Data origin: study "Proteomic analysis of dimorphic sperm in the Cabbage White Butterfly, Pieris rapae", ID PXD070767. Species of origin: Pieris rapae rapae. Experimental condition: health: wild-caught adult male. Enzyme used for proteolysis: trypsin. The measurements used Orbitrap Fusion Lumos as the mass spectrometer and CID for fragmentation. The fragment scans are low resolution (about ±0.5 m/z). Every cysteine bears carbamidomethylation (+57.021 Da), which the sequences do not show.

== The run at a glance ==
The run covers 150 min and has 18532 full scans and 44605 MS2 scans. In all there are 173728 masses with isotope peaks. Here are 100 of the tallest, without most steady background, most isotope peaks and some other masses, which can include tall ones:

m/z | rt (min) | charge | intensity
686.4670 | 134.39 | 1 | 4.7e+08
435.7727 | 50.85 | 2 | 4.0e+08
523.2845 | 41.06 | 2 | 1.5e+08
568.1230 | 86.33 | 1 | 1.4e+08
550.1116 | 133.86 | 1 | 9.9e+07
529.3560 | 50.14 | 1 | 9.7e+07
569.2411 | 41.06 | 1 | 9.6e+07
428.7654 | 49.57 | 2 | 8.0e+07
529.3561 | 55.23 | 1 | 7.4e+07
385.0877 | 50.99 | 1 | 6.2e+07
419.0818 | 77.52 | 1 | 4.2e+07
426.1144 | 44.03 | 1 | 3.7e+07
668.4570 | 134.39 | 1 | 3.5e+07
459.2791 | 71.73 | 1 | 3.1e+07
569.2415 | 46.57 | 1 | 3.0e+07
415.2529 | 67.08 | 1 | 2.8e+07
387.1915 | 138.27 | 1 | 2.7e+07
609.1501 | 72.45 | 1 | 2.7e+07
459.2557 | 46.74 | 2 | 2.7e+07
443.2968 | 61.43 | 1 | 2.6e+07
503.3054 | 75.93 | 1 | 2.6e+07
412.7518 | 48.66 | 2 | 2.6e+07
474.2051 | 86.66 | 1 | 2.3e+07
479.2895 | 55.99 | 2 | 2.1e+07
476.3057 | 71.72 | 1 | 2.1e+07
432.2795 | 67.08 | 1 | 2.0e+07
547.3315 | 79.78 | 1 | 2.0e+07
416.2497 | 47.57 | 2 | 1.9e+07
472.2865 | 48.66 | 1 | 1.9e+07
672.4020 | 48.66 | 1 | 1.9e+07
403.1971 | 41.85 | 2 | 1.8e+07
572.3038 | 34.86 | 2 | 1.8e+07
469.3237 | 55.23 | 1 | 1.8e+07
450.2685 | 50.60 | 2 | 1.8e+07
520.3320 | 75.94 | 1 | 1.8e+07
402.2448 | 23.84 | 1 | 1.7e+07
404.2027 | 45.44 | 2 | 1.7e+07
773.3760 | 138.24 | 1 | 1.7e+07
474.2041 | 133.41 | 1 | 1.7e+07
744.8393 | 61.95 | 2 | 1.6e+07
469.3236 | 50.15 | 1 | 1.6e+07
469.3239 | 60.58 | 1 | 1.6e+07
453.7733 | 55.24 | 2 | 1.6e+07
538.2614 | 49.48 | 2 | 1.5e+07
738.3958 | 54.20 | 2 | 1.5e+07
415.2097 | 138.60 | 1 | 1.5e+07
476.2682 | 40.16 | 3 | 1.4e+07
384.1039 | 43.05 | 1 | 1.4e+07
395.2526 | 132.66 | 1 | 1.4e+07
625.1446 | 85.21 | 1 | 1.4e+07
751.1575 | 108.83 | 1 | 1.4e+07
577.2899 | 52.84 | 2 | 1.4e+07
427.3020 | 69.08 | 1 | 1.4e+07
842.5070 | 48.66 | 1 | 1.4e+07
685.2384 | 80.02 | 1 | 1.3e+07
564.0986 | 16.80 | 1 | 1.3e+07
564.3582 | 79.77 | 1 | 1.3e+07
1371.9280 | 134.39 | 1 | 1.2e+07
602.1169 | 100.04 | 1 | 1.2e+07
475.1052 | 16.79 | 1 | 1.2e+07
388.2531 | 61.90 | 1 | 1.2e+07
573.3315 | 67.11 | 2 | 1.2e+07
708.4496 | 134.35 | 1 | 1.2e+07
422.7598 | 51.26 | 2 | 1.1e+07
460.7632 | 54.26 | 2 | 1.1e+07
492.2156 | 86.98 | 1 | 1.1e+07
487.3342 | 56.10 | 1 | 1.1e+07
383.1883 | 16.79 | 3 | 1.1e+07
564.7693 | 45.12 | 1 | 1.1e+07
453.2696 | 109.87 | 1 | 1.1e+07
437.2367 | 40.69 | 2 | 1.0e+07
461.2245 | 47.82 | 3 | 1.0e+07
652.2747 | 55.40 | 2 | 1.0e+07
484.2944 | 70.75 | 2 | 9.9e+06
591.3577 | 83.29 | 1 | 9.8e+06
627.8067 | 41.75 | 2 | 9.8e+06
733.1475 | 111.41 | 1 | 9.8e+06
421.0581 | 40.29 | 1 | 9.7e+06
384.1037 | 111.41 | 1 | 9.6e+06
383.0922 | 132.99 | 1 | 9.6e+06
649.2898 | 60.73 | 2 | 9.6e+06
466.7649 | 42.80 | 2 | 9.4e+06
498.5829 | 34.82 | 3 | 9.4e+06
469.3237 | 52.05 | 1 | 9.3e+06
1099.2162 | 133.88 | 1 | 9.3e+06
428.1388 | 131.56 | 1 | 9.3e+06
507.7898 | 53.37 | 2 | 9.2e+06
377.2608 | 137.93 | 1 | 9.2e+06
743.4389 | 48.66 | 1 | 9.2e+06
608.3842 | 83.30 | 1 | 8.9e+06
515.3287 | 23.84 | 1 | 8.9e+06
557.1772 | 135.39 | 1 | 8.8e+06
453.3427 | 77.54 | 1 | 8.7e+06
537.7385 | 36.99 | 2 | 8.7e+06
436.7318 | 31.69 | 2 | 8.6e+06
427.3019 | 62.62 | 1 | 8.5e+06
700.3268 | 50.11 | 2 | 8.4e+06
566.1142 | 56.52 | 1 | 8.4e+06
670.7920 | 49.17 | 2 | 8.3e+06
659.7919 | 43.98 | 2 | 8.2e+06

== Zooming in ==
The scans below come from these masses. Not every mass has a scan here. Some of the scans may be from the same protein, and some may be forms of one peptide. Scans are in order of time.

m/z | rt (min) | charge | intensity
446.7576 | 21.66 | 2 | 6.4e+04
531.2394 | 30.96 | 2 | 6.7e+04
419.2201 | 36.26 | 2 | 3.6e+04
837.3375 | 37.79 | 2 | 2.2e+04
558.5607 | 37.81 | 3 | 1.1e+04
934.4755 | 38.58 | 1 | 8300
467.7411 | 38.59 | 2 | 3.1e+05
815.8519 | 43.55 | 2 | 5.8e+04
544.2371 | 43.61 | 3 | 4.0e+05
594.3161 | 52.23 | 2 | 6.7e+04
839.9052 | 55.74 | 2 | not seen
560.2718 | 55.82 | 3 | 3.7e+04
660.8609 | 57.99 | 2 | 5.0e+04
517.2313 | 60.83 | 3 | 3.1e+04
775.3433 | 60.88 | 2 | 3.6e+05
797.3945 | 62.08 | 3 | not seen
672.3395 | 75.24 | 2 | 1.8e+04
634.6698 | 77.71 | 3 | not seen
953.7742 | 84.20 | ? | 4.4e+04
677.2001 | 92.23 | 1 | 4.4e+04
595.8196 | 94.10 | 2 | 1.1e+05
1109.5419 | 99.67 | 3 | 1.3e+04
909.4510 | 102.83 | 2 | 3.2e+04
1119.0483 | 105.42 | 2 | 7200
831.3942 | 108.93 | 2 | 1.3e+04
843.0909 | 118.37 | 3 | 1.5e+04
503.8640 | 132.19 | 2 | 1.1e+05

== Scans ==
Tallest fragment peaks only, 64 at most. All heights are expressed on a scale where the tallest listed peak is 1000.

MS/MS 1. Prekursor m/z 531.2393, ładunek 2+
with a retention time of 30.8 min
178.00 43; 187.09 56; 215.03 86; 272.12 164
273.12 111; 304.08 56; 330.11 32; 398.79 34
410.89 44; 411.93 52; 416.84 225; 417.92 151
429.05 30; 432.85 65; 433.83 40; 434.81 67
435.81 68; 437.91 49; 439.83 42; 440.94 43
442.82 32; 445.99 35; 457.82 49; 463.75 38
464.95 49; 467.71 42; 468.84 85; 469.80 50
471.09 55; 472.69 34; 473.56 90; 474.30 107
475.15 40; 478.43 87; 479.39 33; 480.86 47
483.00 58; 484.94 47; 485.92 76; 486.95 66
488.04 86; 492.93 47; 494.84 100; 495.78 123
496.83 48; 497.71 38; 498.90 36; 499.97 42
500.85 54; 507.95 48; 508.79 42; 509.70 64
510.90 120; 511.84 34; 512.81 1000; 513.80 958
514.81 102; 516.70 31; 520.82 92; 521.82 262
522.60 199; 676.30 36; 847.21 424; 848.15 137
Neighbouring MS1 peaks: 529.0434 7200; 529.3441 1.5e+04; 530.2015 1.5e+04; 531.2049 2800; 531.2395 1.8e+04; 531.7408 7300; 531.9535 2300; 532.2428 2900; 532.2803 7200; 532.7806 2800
Proposed peptide: TIDDESEPR
Certainty: 0.90
Alternatives: none found
Marked peaks: a(2) 187.09, b(2) 215.03, y(2) 272.12, b(3) 330.11, y(4)-NH3 471.09, y(4) 488.04, y(7) 847.21, y(7) isotope 848.15

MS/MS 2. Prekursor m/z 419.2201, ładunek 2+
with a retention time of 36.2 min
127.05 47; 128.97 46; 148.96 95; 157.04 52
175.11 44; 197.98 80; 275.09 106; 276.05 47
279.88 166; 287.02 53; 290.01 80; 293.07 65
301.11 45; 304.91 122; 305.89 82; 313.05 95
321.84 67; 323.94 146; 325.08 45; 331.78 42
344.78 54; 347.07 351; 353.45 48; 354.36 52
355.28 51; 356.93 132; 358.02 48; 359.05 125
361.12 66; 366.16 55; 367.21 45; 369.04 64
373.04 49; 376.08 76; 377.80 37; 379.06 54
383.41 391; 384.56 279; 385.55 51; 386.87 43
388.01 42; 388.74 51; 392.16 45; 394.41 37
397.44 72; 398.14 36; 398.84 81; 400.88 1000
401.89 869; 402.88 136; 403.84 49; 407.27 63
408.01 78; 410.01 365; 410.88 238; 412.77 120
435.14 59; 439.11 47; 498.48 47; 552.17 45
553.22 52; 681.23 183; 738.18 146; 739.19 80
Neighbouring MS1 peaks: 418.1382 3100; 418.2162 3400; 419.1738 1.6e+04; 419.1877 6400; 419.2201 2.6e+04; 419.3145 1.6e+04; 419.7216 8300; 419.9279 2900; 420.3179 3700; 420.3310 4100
Proposed peptide: VGEIYEK
Certainty: 0.75
Alternatives: none found
Marked peaks: b(2) 157.04, b(4) 398.84, p-H2O++ 410.01, y(3) 439.11, y(4) 552.17, y(5) 681.23, y(6) 738.18, y(6) isotope 739.19

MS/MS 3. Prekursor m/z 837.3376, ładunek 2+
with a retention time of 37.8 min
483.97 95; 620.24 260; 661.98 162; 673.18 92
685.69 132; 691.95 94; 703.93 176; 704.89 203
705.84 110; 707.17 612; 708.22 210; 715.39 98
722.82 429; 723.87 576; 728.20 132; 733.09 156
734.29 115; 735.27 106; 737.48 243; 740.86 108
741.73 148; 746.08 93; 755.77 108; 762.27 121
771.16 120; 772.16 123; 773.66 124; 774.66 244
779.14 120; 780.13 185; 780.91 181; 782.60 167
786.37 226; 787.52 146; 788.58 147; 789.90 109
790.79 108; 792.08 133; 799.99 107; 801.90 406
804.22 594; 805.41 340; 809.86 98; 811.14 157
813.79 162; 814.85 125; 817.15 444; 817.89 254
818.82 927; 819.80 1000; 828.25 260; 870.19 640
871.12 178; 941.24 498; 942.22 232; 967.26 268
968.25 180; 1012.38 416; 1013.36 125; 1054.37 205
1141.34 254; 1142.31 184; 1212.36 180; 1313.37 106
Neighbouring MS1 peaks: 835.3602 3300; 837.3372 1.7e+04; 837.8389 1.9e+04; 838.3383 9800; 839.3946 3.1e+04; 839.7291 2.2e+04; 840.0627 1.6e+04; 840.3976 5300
Proposed peptide: AECTAEAAYSNTDDR
Certainty: 0.99
Alternatives: none found
Marked peaks: y(5) 620.24, y(6) 707.17, y(6) isotope 708.22, b(7) 733.09, y(14)++ 801.90, b(8) 804.22, b(8) isotope 805.41, p-H2O++ 828.25, y(7) 870.19, y(7) isotope 871.12, y(8) 941.24, y(8) isotope 942.22, b(9) 967.26, b(9) isotope 968.25, y(9) 1012.38, y(9) isotope 1013.36, b(10) 1054.37, y(10) 1141.34, y(10) isotope 1142.31, y(11) 1212.36, y(12) 1313.37

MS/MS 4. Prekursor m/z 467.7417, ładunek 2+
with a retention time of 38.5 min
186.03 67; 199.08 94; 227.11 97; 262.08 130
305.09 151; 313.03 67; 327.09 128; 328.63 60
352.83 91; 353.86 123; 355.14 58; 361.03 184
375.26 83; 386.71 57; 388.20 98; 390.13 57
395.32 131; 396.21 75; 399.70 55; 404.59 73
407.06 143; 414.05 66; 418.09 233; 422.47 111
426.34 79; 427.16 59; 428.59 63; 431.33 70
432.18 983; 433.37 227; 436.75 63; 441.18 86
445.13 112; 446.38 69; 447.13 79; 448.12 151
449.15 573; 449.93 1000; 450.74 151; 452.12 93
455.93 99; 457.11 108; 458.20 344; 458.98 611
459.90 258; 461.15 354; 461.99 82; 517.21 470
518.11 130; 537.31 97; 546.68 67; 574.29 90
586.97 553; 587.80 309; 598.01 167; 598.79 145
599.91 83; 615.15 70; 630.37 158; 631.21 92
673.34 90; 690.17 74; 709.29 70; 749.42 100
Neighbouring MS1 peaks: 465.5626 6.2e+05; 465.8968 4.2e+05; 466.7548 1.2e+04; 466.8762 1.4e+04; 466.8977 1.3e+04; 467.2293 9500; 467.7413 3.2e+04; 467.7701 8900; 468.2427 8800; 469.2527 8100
Proposed peptide: SGCIGVVSR
Certainty: 0.99
Alternatives: none found
Marked peaks: y(2) 262.08, b(3) 305.09, y(3) 361.03, a(4) 390.13, b(4) 418.09, a(5) 447.13, b(5)-H2O 457.11, p-H2O++ 458.98, y(5) 517.21, y(5) isotope 518.11, b(6) 574.29, y(6) 630.37, b(7) 673.34

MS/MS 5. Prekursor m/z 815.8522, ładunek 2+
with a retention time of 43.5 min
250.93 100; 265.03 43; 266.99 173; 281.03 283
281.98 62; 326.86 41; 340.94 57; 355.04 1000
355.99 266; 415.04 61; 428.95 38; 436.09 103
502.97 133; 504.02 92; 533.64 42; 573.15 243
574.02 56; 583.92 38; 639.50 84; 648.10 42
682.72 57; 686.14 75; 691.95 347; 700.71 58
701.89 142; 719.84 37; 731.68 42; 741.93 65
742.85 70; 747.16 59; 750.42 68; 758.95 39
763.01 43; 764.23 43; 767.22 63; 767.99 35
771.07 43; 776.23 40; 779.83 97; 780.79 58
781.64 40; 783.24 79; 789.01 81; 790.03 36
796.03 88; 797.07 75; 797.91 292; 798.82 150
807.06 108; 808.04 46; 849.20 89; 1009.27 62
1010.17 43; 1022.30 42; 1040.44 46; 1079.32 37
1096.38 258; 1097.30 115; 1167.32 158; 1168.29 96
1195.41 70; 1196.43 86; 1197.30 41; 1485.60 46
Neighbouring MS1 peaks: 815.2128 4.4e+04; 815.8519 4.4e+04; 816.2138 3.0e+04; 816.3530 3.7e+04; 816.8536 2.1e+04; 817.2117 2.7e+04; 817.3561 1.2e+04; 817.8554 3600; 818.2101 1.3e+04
Proposed peptide: FTSQASCYIHCEK
Certainty: 0.99
Alternatives: none found
Marked peaks: y(3) 436.09, y(4) 573.15, y(4) isotope 574.02, y(11)-H2O++ 682.72, y(5) 686.14, y(11)++ 691.95, b(7)-H2O 764.23, p-H2O++ 807.06, y(6) 849.20, y(7) 1009.27, y(7) isotope 1010.17, b(9)-H2O 1040.44, y(8)-NH3 1079.32, y(8) 1096.38, y(8) isotope 1097.30, y(9) 1167.32, y(9) isotope 1168.29, b(10) 1195.41

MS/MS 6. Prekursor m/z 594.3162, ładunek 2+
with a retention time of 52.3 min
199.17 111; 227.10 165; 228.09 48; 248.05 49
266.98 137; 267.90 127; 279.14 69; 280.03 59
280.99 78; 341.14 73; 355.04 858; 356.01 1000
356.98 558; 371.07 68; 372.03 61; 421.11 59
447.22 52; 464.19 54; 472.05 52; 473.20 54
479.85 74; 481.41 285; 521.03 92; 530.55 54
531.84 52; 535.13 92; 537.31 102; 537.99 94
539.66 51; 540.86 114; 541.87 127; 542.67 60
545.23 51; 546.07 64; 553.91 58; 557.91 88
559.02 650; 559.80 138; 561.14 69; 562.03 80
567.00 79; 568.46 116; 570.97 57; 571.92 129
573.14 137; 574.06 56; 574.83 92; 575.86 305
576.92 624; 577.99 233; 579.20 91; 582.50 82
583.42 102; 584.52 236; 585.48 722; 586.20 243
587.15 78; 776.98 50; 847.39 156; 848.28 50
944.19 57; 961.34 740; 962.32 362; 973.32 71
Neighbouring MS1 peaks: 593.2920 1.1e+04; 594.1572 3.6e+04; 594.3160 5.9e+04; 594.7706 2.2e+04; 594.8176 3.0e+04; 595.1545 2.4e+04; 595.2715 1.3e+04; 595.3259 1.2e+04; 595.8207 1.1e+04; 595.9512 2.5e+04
Proposed peptide: ILNGDDLNSVK
Certainty: 0.95
Alternatives: none found
Marked peaks: a(2) 199.17, b(2) 227.10, b(3) 341.14, y(4) 447.22, y(9)++ 481.41, y(10)++ 537.99, p-H2O++ 585.48, y(8) 847.39, y(8) isotope 848.28, y(9) 961.34, y(9) isotope 962.32

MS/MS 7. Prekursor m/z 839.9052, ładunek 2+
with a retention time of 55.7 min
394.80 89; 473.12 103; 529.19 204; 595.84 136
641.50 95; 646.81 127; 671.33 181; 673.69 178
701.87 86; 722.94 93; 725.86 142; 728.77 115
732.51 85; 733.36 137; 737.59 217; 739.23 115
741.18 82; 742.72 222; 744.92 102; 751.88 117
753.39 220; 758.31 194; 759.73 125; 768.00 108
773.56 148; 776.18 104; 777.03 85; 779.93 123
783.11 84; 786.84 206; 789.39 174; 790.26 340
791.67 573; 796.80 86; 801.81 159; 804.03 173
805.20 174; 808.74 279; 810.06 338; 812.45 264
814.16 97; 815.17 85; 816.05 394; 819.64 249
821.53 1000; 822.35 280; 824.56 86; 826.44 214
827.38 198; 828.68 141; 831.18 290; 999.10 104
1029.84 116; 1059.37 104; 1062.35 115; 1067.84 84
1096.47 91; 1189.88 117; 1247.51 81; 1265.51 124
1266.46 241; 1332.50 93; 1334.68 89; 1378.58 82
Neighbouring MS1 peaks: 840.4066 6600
Proposed peptide: NDAIDQTSYAATVGPR
Certainty: 0.90
Alternatives: none found
Marked peaks: b(5) or y(5) 529.19, y(7) 671.33, b(7)-NH3 741.18, b(7) 758.31, y(15)++ 783.11, p-H2O++ 831.18, b(10)-NH3 1062.35, y(12) 1265.51, b(13)-H2O 1332.50, y(13) 1378.58

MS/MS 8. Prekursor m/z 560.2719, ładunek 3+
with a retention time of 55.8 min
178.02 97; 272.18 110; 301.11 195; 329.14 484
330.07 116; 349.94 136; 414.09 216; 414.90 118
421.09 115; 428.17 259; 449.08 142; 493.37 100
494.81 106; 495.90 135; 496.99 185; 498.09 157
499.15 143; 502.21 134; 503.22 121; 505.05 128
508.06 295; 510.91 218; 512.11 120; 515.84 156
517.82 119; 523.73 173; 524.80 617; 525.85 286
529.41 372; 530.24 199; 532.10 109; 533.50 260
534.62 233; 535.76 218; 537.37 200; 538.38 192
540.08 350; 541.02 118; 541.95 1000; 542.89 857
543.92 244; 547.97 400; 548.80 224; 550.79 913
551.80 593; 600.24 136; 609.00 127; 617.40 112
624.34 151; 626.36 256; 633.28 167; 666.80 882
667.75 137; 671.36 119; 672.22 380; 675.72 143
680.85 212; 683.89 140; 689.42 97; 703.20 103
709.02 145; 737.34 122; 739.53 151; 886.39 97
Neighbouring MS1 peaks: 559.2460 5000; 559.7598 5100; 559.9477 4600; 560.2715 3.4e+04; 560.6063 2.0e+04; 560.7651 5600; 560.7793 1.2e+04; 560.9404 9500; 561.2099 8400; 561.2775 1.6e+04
Proposed peptide: NDAIDQTSYAATVGPR
Certainty: 0.90
Alternatives: none found
Marked peaks: y(2) 272.18, b(3) 301.11, y(3) 329.14, b(4) 414.09, y(4) 428.17, y(5) 529.41, b(10)++ 540.08, y(6) 600.24, b(12)++ 626.36, y(12)++ 633.28, b(13)-H2O++ 666.80, y(7) 671.36, b(13)++ 675.72

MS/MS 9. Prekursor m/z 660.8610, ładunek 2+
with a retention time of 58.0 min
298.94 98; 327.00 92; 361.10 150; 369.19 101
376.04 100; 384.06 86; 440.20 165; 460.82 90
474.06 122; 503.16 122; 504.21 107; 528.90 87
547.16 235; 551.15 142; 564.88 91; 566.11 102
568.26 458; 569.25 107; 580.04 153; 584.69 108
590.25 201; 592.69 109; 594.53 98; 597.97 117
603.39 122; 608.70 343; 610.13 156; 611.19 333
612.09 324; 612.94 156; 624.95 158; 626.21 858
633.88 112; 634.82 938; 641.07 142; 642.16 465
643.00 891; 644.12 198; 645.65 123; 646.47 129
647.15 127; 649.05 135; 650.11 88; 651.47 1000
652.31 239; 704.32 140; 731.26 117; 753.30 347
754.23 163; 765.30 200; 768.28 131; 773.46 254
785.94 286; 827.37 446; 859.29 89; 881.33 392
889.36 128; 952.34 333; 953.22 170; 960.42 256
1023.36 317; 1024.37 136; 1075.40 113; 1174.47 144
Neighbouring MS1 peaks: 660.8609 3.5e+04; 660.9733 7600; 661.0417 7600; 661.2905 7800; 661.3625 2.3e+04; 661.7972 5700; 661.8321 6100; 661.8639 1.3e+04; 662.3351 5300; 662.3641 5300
Proposed peptide: ALIAAQYSAADVK
Certainty: 0.99
Alternatives: none found
Marked peaks: y(3) 361.10, b(4) 369.19, b(5) 440.20, y(5) 503.16, b(6)-NH3 551.15, b(6) 568.26, b(6) isotope 569.25, y(6) 590.25, p-H2O++ 651.47, b(7) 731.26, y(7) 753.30, y(7) isotope 754.23, y(8) 881.33, b(9) 889.36, y(9) 952.34, y(9) isotope 953.22, b(10) 960.42, y(10) 1023.36, y(10) isotope 1024.37, b(11) 1075.40, b(12) 1174.47

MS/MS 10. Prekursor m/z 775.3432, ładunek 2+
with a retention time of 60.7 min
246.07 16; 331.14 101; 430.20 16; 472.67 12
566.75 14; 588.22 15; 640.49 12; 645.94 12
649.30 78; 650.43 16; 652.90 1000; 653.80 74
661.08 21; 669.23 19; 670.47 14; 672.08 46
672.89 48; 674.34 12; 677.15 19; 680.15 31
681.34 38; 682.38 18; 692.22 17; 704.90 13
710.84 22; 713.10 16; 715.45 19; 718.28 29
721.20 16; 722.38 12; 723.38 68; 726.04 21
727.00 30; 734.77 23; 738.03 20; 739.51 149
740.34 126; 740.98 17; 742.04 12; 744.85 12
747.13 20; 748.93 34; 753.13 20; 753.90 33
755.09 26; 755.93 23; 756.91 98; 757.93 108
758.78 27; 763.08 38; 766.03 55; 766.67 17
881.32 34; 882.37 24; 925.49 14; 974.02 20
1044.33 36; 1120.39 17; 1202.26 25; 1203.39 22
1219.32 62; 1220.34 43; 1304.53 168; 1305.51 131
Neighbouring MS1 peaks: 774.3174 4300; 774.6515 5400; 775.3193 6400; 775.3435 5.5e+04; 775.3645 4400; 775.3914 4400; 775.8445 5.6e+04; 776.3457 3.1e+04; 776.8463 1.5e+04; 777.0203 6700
Proposed peptide: NMPYYCYQVPSK
Certainty: 0.95
Alternatives: none found
Marked peaks: y(3) 331.14, y(4) 430.20, y(10)++ 652.90, y(11)++ 718.28, y(7) 881.32, y(7) isotope 882.37, y(8) 1044.33, b(8) 1120.39, b(9) 1219.32, b(9) isotope 1220.34, y(10) 1304.53, y(10) isotope 1305.51

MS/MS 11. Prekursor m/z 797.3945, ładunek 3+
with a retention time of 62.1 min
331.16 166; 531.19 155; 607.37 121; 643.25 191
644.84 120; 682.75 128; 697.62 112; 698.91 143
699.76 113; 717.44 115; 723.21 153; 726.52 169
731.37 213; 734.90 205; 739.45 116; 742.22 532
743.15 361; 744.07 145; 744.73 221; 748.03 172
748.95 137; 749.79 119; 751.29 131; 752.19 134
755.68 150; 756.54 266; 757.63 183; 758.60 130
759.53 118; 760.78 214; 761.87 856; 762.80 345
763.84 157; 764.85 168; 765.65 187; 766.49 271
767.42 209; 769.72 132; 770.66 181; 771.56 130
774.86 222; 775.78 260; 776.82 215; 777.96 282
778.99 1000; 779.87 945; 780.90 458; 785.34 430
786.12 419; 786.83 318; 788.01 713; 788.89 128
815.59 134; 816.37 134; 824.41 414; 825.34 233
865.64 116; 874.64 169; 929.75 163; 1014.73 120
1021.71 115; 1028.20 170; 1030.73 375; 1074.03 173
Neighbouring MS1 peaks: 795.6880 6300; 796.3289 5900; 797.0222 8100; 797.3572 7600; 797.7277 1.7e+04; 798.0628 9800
Proposed peptide: QGTFHSQQALDYGTNVVGGVSPK
Certainty: 0.90
Alternatives: none found
Marked peaks: y(3) 331.16, b(11)++ 607.37, y(7) 643.25, b(13)++ 717.44, y(8) 742.22, b(15)++ 824.41, b(20)++ 1030.73, b(21)++ 1074.03

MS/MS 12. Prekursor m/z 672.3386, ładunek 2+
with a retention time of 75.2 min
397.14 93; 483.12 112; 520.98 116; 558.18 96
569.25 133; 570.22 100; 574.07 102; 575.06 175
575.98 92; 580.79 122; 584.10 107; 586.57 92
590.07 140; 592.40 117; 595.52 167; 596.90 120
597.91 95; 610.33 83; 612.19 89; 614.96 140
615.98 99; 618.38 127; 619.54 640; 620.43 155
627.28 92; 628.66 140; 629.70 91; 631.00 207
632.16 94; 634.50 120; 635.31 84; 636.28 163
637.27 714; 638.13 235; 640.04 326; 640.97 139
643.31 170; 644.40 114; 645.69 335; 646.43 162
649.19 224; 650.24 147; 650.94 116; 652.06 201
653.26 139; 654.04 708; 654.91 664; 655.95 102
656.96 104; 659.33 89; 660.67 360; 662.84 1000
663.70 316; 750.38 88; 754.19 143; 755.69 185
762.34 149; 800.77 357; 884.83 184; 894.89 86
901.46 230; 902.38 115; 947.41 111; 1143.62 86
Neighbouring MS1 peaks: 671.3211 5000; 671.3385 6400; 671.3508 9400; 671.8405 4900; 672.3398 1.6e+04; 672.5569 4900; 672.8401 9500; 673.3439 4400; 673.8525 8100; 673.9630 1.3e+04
Proposed peptide: ISEIFDEISYK
Certainty: 0.90
Alternatives: none found
Marked peaks: y(3) 397.14, p-H2O++ 662.84, y(6) 754.19, y(7) 901.46, y(7) isotope 902.38, b(8) 947.41, y(9) 1143.62

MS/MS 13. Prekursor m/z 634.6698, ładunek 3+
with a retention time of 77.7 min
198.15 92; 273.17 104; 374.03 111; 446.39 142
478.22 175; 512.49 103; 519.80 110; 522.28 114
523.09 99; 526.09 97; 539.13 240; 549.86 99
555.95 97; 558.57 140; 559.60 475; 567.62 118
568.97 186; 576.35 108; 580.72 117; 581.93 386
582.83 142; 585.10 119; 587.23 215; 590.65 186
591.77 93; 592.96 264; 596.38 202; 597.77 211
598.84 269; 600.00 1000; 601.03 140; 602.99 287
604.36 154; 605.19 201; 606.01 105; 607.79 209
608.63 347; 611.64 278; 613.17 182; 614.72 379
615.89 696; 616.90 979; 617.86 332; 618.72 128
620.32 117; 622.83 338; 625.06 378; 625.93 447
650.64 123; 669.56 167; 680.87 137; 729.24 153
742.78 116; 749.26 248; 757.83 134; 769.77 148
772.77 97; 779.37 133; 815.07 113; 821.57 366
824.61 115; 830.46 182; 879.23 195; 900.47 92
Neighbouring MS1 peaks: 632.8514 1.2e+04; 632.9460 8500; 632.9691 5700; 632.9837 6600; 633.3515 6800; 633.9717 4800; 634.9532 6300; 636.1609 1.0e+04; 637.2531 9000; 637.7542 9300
Proposed peptide: unidentified

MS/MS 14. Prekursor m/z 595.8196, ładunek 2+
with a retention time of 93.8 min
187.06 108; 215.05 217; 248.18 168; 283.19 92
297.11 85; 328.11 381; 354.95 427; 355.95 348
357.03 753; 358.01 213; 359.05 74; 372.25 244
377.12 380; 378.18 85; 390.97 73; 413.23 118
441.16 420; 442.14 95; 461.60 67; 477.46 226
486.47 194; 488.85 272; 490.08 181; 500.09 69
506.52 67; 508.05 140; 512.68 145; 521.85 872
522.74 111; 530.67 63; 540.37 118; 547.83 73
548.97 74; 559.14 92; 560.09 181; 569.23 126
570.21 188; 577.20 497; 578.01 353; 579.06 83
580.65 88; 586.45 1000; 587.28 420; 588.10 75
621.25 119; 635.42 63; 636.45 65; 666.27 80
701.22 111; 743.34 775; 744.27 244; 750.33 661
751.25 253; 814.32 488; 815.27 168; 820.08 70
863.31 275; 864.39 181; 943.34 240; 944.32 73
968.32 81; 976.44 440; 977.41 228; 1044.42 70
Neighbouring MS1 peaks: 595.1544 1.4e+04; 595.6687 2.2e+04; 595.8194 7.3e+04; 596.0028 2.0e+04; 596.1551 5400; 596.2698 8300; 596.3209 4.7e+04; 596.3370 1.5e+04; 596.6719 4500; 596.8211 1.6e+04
Proposed peptide: DVLLEMLETK
Certainty: 0.99
Alternatives: none found
Marked peaks: a(2) 187.06, b(2) 215.05, y(2) 248.18, b(3) 328.11, y(3) 377.12, y(3) isotope 378.18, a(4) 413.23, b(4) 441.16, b(4) isotope 442.14, y(8)++ 488.85, b(5) 570.21, p-H2O++ 586.45, y(5) 621.25, b(6) 701.22, y(6) 750.33, y(6) isotope 751.25, b(7) 814.32, b(7) isotope 815.27, y(7) 863.31, y(7) isotope 864.39, b(8) 943.34, b(8) isotope 944.32, y(8) 976.44, y(8) isotope 977.41, b(9) 1044.42

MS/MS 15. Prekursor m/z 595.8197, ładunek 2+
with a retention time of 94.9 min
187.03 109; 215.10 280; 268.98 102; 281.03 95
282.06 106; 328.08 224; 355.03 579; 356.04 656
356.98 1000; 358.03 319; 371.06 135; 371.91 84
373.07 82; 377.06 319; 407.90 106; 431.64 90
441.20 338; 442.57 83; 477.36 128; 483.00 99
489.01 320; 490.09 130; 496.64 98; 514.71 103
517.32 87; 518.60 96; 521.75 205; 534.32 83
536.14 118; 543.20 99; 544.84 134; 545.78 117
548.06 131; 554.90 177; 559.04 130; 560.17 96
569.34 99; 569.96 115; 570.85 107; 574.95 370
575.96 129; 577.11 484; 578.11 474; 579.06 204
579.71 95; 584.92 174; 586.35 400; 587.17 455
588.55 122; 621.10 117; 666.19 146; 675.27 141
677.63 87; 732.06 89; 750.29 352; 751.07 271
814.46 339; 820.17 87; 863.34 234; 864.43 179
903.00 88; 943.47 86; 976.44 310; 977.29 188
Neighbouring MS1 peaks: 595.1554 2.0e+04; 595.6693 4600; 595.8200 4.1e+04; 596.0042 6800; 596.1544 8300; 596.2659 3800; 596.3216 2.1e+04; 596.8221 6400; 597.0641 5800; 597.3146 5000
The same precursor as scan 14. Recurring here: that scan's b(4), b(7), b(8), y(3), y(6), y(7), y(8) and y(8)++.
Proposed peptide: DVLLEMLETK
Certainty: 0.99
Alternatives: none found
Marked peaks: a(2) 187.03, b(2) 215.10, b(3) 328.08, y(3) 377.06, b(4) 441.20, y(8)++ 489.01, p-H2O++ 587.17, y(6) 750.29, b(7) 814.46, y(7) 863.34, b(8) 943.47, y(8) 976.44, y(8) isotope 977.29

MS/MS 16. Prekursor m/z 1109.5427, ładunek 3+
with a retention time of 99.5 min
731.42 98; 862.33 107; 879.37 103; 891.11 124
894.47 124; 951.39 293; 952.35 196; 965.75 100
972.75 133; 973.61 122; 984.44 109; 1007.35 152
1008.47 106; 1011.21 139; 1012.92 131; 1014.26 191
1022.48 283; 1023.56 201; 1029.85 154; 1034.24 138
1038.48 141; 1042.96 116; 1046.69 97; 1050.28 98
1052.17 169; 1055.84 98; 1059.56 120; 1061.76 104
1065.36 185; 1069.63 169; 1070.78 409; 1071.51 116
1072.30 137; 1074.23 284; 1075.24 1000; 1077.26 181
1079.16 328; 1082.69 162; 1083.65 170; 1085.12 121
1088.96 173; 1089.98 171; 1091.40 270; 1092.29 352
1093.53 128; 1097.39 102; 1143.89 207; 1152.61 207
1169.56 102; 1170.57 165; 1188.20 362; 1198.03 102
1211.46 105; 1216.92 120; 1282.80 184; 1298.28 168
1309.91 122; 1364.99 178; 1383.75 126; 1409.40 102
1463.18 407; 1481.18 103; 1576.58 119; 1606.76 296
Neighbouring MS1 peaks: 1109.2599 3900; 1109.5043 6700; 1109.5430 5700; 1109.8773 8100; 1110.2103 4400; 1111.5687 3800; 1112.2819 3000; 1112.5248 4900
Proposed peptide: SKADPPQCLSLAWSTDGQTLFAGYTDNIIR with an M+1 precursor
Certainty: 0.90
Alternatives: none found
Marked peaks: y(6) 731.42, b(16)++ 879.37, y(7) 894.47, y(8) 951.39, y(8) isotope 952.35, y(9) or b(19)++ 1022.48, y(18)++ 1029.85, y(19)++ 1065.36, b(20)++ 1079.16, b(21)++ or y(10)-NH3 1152.61, y(10) 1169.56, b(22)++ 1188.20, b(23)++ 1216.92, y(11) 1282.80, b(24)++ 1298.28, y(12) 1383.75, b(27)++ or y(26)++ 1463.18, b(29)++ 1576.58

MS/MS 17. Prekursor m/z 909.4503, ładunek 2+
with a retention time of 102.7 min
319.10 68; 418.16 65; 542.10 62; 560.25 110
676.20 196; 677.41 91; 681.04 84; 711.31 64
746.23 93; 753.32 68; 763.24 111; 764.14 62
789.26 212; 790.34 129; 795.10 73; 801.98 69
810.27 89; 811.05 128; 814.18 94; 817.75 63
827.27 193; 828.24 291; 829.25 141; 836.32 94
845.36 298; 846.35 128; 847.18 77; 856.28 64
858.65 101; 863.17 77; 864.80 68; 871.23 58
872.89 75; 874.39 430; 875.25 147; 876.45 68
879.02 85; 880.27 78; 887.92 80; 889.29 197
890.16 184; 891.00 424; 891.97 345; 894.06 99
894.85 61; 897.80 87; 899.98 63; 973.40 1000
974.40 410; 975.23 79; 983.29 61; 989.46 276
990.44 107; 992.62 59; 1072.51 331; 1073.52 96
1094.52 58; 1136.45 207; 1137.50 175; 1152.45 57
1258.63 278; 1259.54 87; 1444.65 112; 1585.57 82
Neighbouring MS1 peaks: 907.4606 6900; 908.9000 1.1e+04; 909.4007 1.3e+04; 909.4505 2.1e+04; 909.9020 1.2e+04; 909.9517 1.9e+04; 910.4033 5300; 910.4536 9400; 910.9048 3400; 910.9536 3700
Proposed peptide: TNSAWWVPLSVLCER
Certainty: 0.99
Alternatives: none found
Marked peaks: b(5)-H2O 542.10, b(5) 560.25, y(5) 676.20, b(6) 746.23, y(6) 763.24, y(6) isotope 764.14, y(13)++ 801.98, b(7)-H2O 827.27, b(7)-NH3 828.24, b(7)-NH3 isotope 829.25, b(7) 845.36, b(7) isotope 846.35, y(8) 973.40, y(8) isotope 974.40, y(9) 1072.51, y(9) isotope 1073.52, y(10) 1258.63, y(10) isotope 1259.54, y(11) 1444.65

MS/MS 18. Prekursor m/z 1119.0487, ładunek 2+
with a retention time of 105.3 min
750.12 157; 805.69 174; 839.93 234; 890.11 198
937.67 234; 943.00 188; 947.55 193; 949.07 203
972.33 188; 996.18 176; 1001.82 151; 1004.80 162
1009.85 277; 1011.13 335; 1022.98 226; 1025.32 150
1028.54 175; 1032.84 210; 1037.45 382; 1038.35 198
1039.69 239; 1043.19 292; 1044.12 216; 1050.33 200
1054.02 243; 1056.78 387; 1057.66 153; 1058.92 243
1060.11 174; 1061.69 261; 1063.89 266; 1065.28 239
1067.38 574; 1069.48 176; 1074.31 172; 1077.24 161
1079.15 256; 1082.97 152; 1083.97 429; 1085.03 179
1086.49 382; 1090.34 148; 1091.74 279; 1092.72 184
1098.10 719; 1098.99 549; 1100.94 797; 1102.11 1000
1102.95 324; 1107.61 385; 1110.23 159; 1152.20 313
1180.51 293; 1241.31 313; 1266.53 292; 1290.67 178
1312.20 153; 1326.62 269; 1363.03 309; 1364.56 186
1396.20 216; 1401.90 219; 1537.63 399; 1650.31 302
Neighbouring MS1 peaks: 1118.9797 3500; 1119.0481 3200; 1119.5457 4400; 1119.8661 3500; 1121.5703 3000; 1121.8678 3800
Proposed peptide: QDSASVITAVISSDIGYYYGK
Certainty: 0.45
Alternatives: QDSASVITAVISSDLGYYYGK, probability 0.45
I/L variants: identical fragment masses.
Marked peaks, assuming the first: y(6) 750.12, b(10) 972.33, y(9) 1065.28, p-H2O++ 1110.23, y(10) 1152.20, y(12) 1364.56

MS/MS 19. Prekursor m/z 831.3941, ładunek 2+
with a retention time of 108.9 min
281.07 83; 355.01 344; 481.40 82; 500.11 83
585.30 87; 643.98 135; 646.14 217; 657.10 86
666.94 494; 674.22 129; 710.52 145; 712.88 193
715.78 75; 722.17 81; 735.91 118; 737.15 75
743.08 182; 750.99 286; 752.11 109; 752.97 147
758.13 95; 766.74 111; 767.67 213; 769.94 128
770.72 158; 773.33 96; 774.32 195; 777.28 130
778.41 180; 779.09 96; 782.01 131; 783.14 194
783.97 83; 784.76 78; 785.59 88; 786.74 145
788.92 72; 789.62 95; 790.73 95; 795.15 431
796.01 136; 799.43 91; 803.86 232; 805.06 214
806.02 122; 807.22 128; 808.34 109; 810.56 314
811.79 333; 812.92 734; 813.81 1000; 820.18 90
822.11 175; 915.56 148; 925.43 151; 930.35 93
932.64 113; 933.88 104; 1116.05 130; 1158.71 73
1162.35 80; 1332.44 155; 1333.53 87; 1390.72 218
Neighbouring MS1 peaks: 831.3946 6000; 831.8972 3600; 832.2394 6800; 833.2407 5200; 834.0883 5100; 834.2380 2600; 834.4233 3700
Proposed peptide: [Acetyl]-SISPYFFDYDLPR
Certainty: 0.90
Alternatives: none found
Marked peaks: y(4) 500.11, y(10)++ 666.94, y(11)++ 710.52, y(6) 778.41, y(7) 925.43, b(9) 1162.35, y(10) 1332.44, y(10) isotope 1333.53, b(11) 1390.72

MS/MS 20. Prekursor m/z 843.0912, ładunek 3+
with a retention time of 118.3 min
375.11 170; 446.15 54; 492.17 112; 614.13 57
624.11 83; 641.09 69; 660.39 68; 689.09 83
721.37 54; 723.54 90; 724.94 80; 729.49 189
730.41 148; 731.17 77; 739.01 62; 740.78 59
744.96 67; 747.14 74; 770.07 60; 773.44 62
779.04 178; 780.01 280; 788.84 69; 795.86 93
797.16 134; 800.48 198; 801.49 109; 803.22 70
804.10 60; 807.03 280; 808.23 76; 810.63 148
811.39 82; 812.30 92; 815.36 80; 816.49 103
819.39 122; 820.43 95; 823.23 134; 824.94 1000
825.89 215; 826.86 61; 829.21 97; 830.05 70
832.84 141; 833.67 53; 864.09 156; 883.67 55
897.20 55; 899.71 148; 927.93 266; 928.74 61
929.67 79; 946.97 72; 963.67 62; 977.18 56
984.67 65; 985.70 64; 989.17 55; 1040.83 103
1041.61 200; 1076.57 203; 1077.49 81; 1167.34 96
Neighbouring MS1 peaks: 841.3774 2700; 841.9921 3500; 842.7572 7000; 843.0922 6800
Proposed peptide: YCTFNDDIQGTAAVAVAGLLASLR with an M+1 precursor
Certainty: 0.90
Alternatives: none found
Marked peaks: y(3) 375.11, y(4) 446.15, y(7) or b(13)++ 729.49, b(14)++ 779.04, y(17)-H2O++ 797.16, y(8) 800.48, y(8) isotope 801.49, y(9) or b(17)++ 899.71, b(18)++ 927.93, b(19)++ 984.67, b(21)++ 1076.57

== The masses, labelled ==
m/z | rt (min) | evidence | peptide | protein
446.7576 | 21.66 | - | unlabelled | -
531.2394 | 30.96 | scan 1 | TIDDESEPR | Uncharacterized protein (A0A9P0SFY7)
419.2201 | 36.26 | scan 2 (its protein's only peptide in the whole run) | VGEIYEK (uncertain) | Tetraspanin (A0A9P0WYC8), if the peptide is right (rests on one peptide)
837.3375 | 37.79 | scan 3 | AECTAEAAYSNTDDR | Malic enzyme (A0A9P0X0Q3)
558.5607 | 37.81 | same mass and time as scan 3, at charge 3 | AECTAEAAYSNTDDR | Malic enzyme (A0A9P0X0Q3)
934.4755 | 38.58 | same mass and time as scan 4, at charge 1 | SGCIGVVSR | Succinate--CoA ligase [ADP/GDP-forming] subunit alpha, mitochondrial (A0A821TQ33)
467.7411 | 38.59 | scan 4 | SGCIGVVSR | Succinate--CoA ligase [ADP/GDP-forming] subunit alpha, mitochondrial (A0A821TQ33)
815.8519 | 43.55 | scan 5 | FTSQASCYIHCEK | BPTI/Kunitz inhibitor domain-containing protein (A0A821VI85)
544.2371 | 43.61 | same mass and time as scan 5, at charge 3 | FTSQASCYIHCEK | BPTI/Kunitz inhibitor domain-containing protein (A0A821VI85)
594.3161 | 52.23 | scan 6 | ILNGDDLNSVK | Aminopeptidase (A0A220K8P2)
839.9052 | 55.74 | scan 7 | NDAIDQTSYAATVGPR | Aminopeptidase (A0A220K8P2)
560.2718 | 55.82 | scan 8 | NDAIDQTSYAATVGPR | Aminopeptidase (A0A220K8P2)
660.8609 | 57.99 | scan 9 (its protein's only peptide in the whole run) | ALIAAQYSAADVK | Elongation factor 1-gamma (A0A9P0SXQ7) (rests on one peptide)
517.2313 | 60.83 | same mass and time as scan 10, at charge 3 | NMPYYCYQVPSK | BPTI/Kunitz inhibitor domain-containing protein (A0A821VI85)
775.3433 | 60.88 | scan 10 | NMPYYCYQVPSK | BPTI/Kunitz inhibitor domain-containing protein (A0A821VI85)
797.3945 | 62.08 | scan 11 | QGTFHSQQALDYGTNVVGGVSPK | Succinate--CoA ligase [ADP/GDP-forming] subunit alpha, mitochondrial (A0A821TQ33)
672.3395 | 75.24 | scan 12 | ISEIFDEISYK | Aminopeptidase (A0A220K8P2)
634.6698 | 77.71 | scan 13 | unlabelled | -
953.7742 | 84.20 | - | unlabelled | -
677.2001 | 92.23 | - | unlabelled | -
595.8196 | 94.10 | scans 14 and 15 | DVLLEMLETK | Uncharacterized protein (A0A9P0SFY7)
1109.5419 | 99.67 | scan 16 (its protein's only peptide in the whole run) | SKADPPQCLSLAWSTDGQTLFAGYTDNIIR with an M+1 precursor | Small ribosomal subunit protein RACK1 (A0A9P0XCW4) (rests on one peptide)
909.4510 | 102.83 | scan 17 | TNSAWWVPLSVLCER | Aminopeptidase (A0A220K8P2)
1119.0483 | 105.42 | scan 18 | QDSASVITAVISSDIGYYYGK (I or L uncertain) | Aminopeptidase (A0A220K8P2)
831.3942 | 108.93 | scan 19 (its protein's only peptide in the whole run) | [Acetyl]-SISPYFFDYDLPR | SHSP domain-containing protein (A0A9P0TPX9) (rests on one peptide)
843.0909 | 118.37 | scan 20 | YCTFNDDIQGTAAVAVAGLLASLR with an M+1 precursor | Malic enzyme (A0A9P0X0Q3)
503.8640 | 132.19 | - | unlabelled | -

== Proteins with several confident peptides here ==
- Scans 1, 14 and 15: 2 peptides of Uncharacterized protein (PIBRA_LOCUS140, A0A9P0SFY7, Pieris brassicae). These scans cover residues 43-52 and 158-166 of its 205 residues.
- Scans 3 and 20: 2 peptides of Malic enzyme (PIBRA_LOCUS1128, A0A9P0X0Q3, Pieris brassicae). These scans cover residues 323-346 and 475-489 of its 631 residues.
- Scans 4 and 11: 2 peptides of Succinate--CoA ligase [ADP/GDP-forming] subunit alpha, mitochondrial (PMACD_LOCUS9537, A0A821TQ33, Pieris macdunnoughi). These scans cover residues 50-72 and 176-184 of its 329 residues.
- Scans 5 and 10: 2 peptides of BPTI/Kunitz inhibitor domain-containing protein (PMACD_LOCUS11749, A0A821VI85, Pieris macdunnoughi). These scans cover residues 39-50 and 84-96 of its 100 residues.
- Scans 6, 7, 8, 12, 17 and 18: 5 peptides of Aminopeptidase (A0A220K8P2, Pieris rapae). These scans cover residues 265-280, 422-432, 534-548, 702-712 and 822-842 of its 931 residues.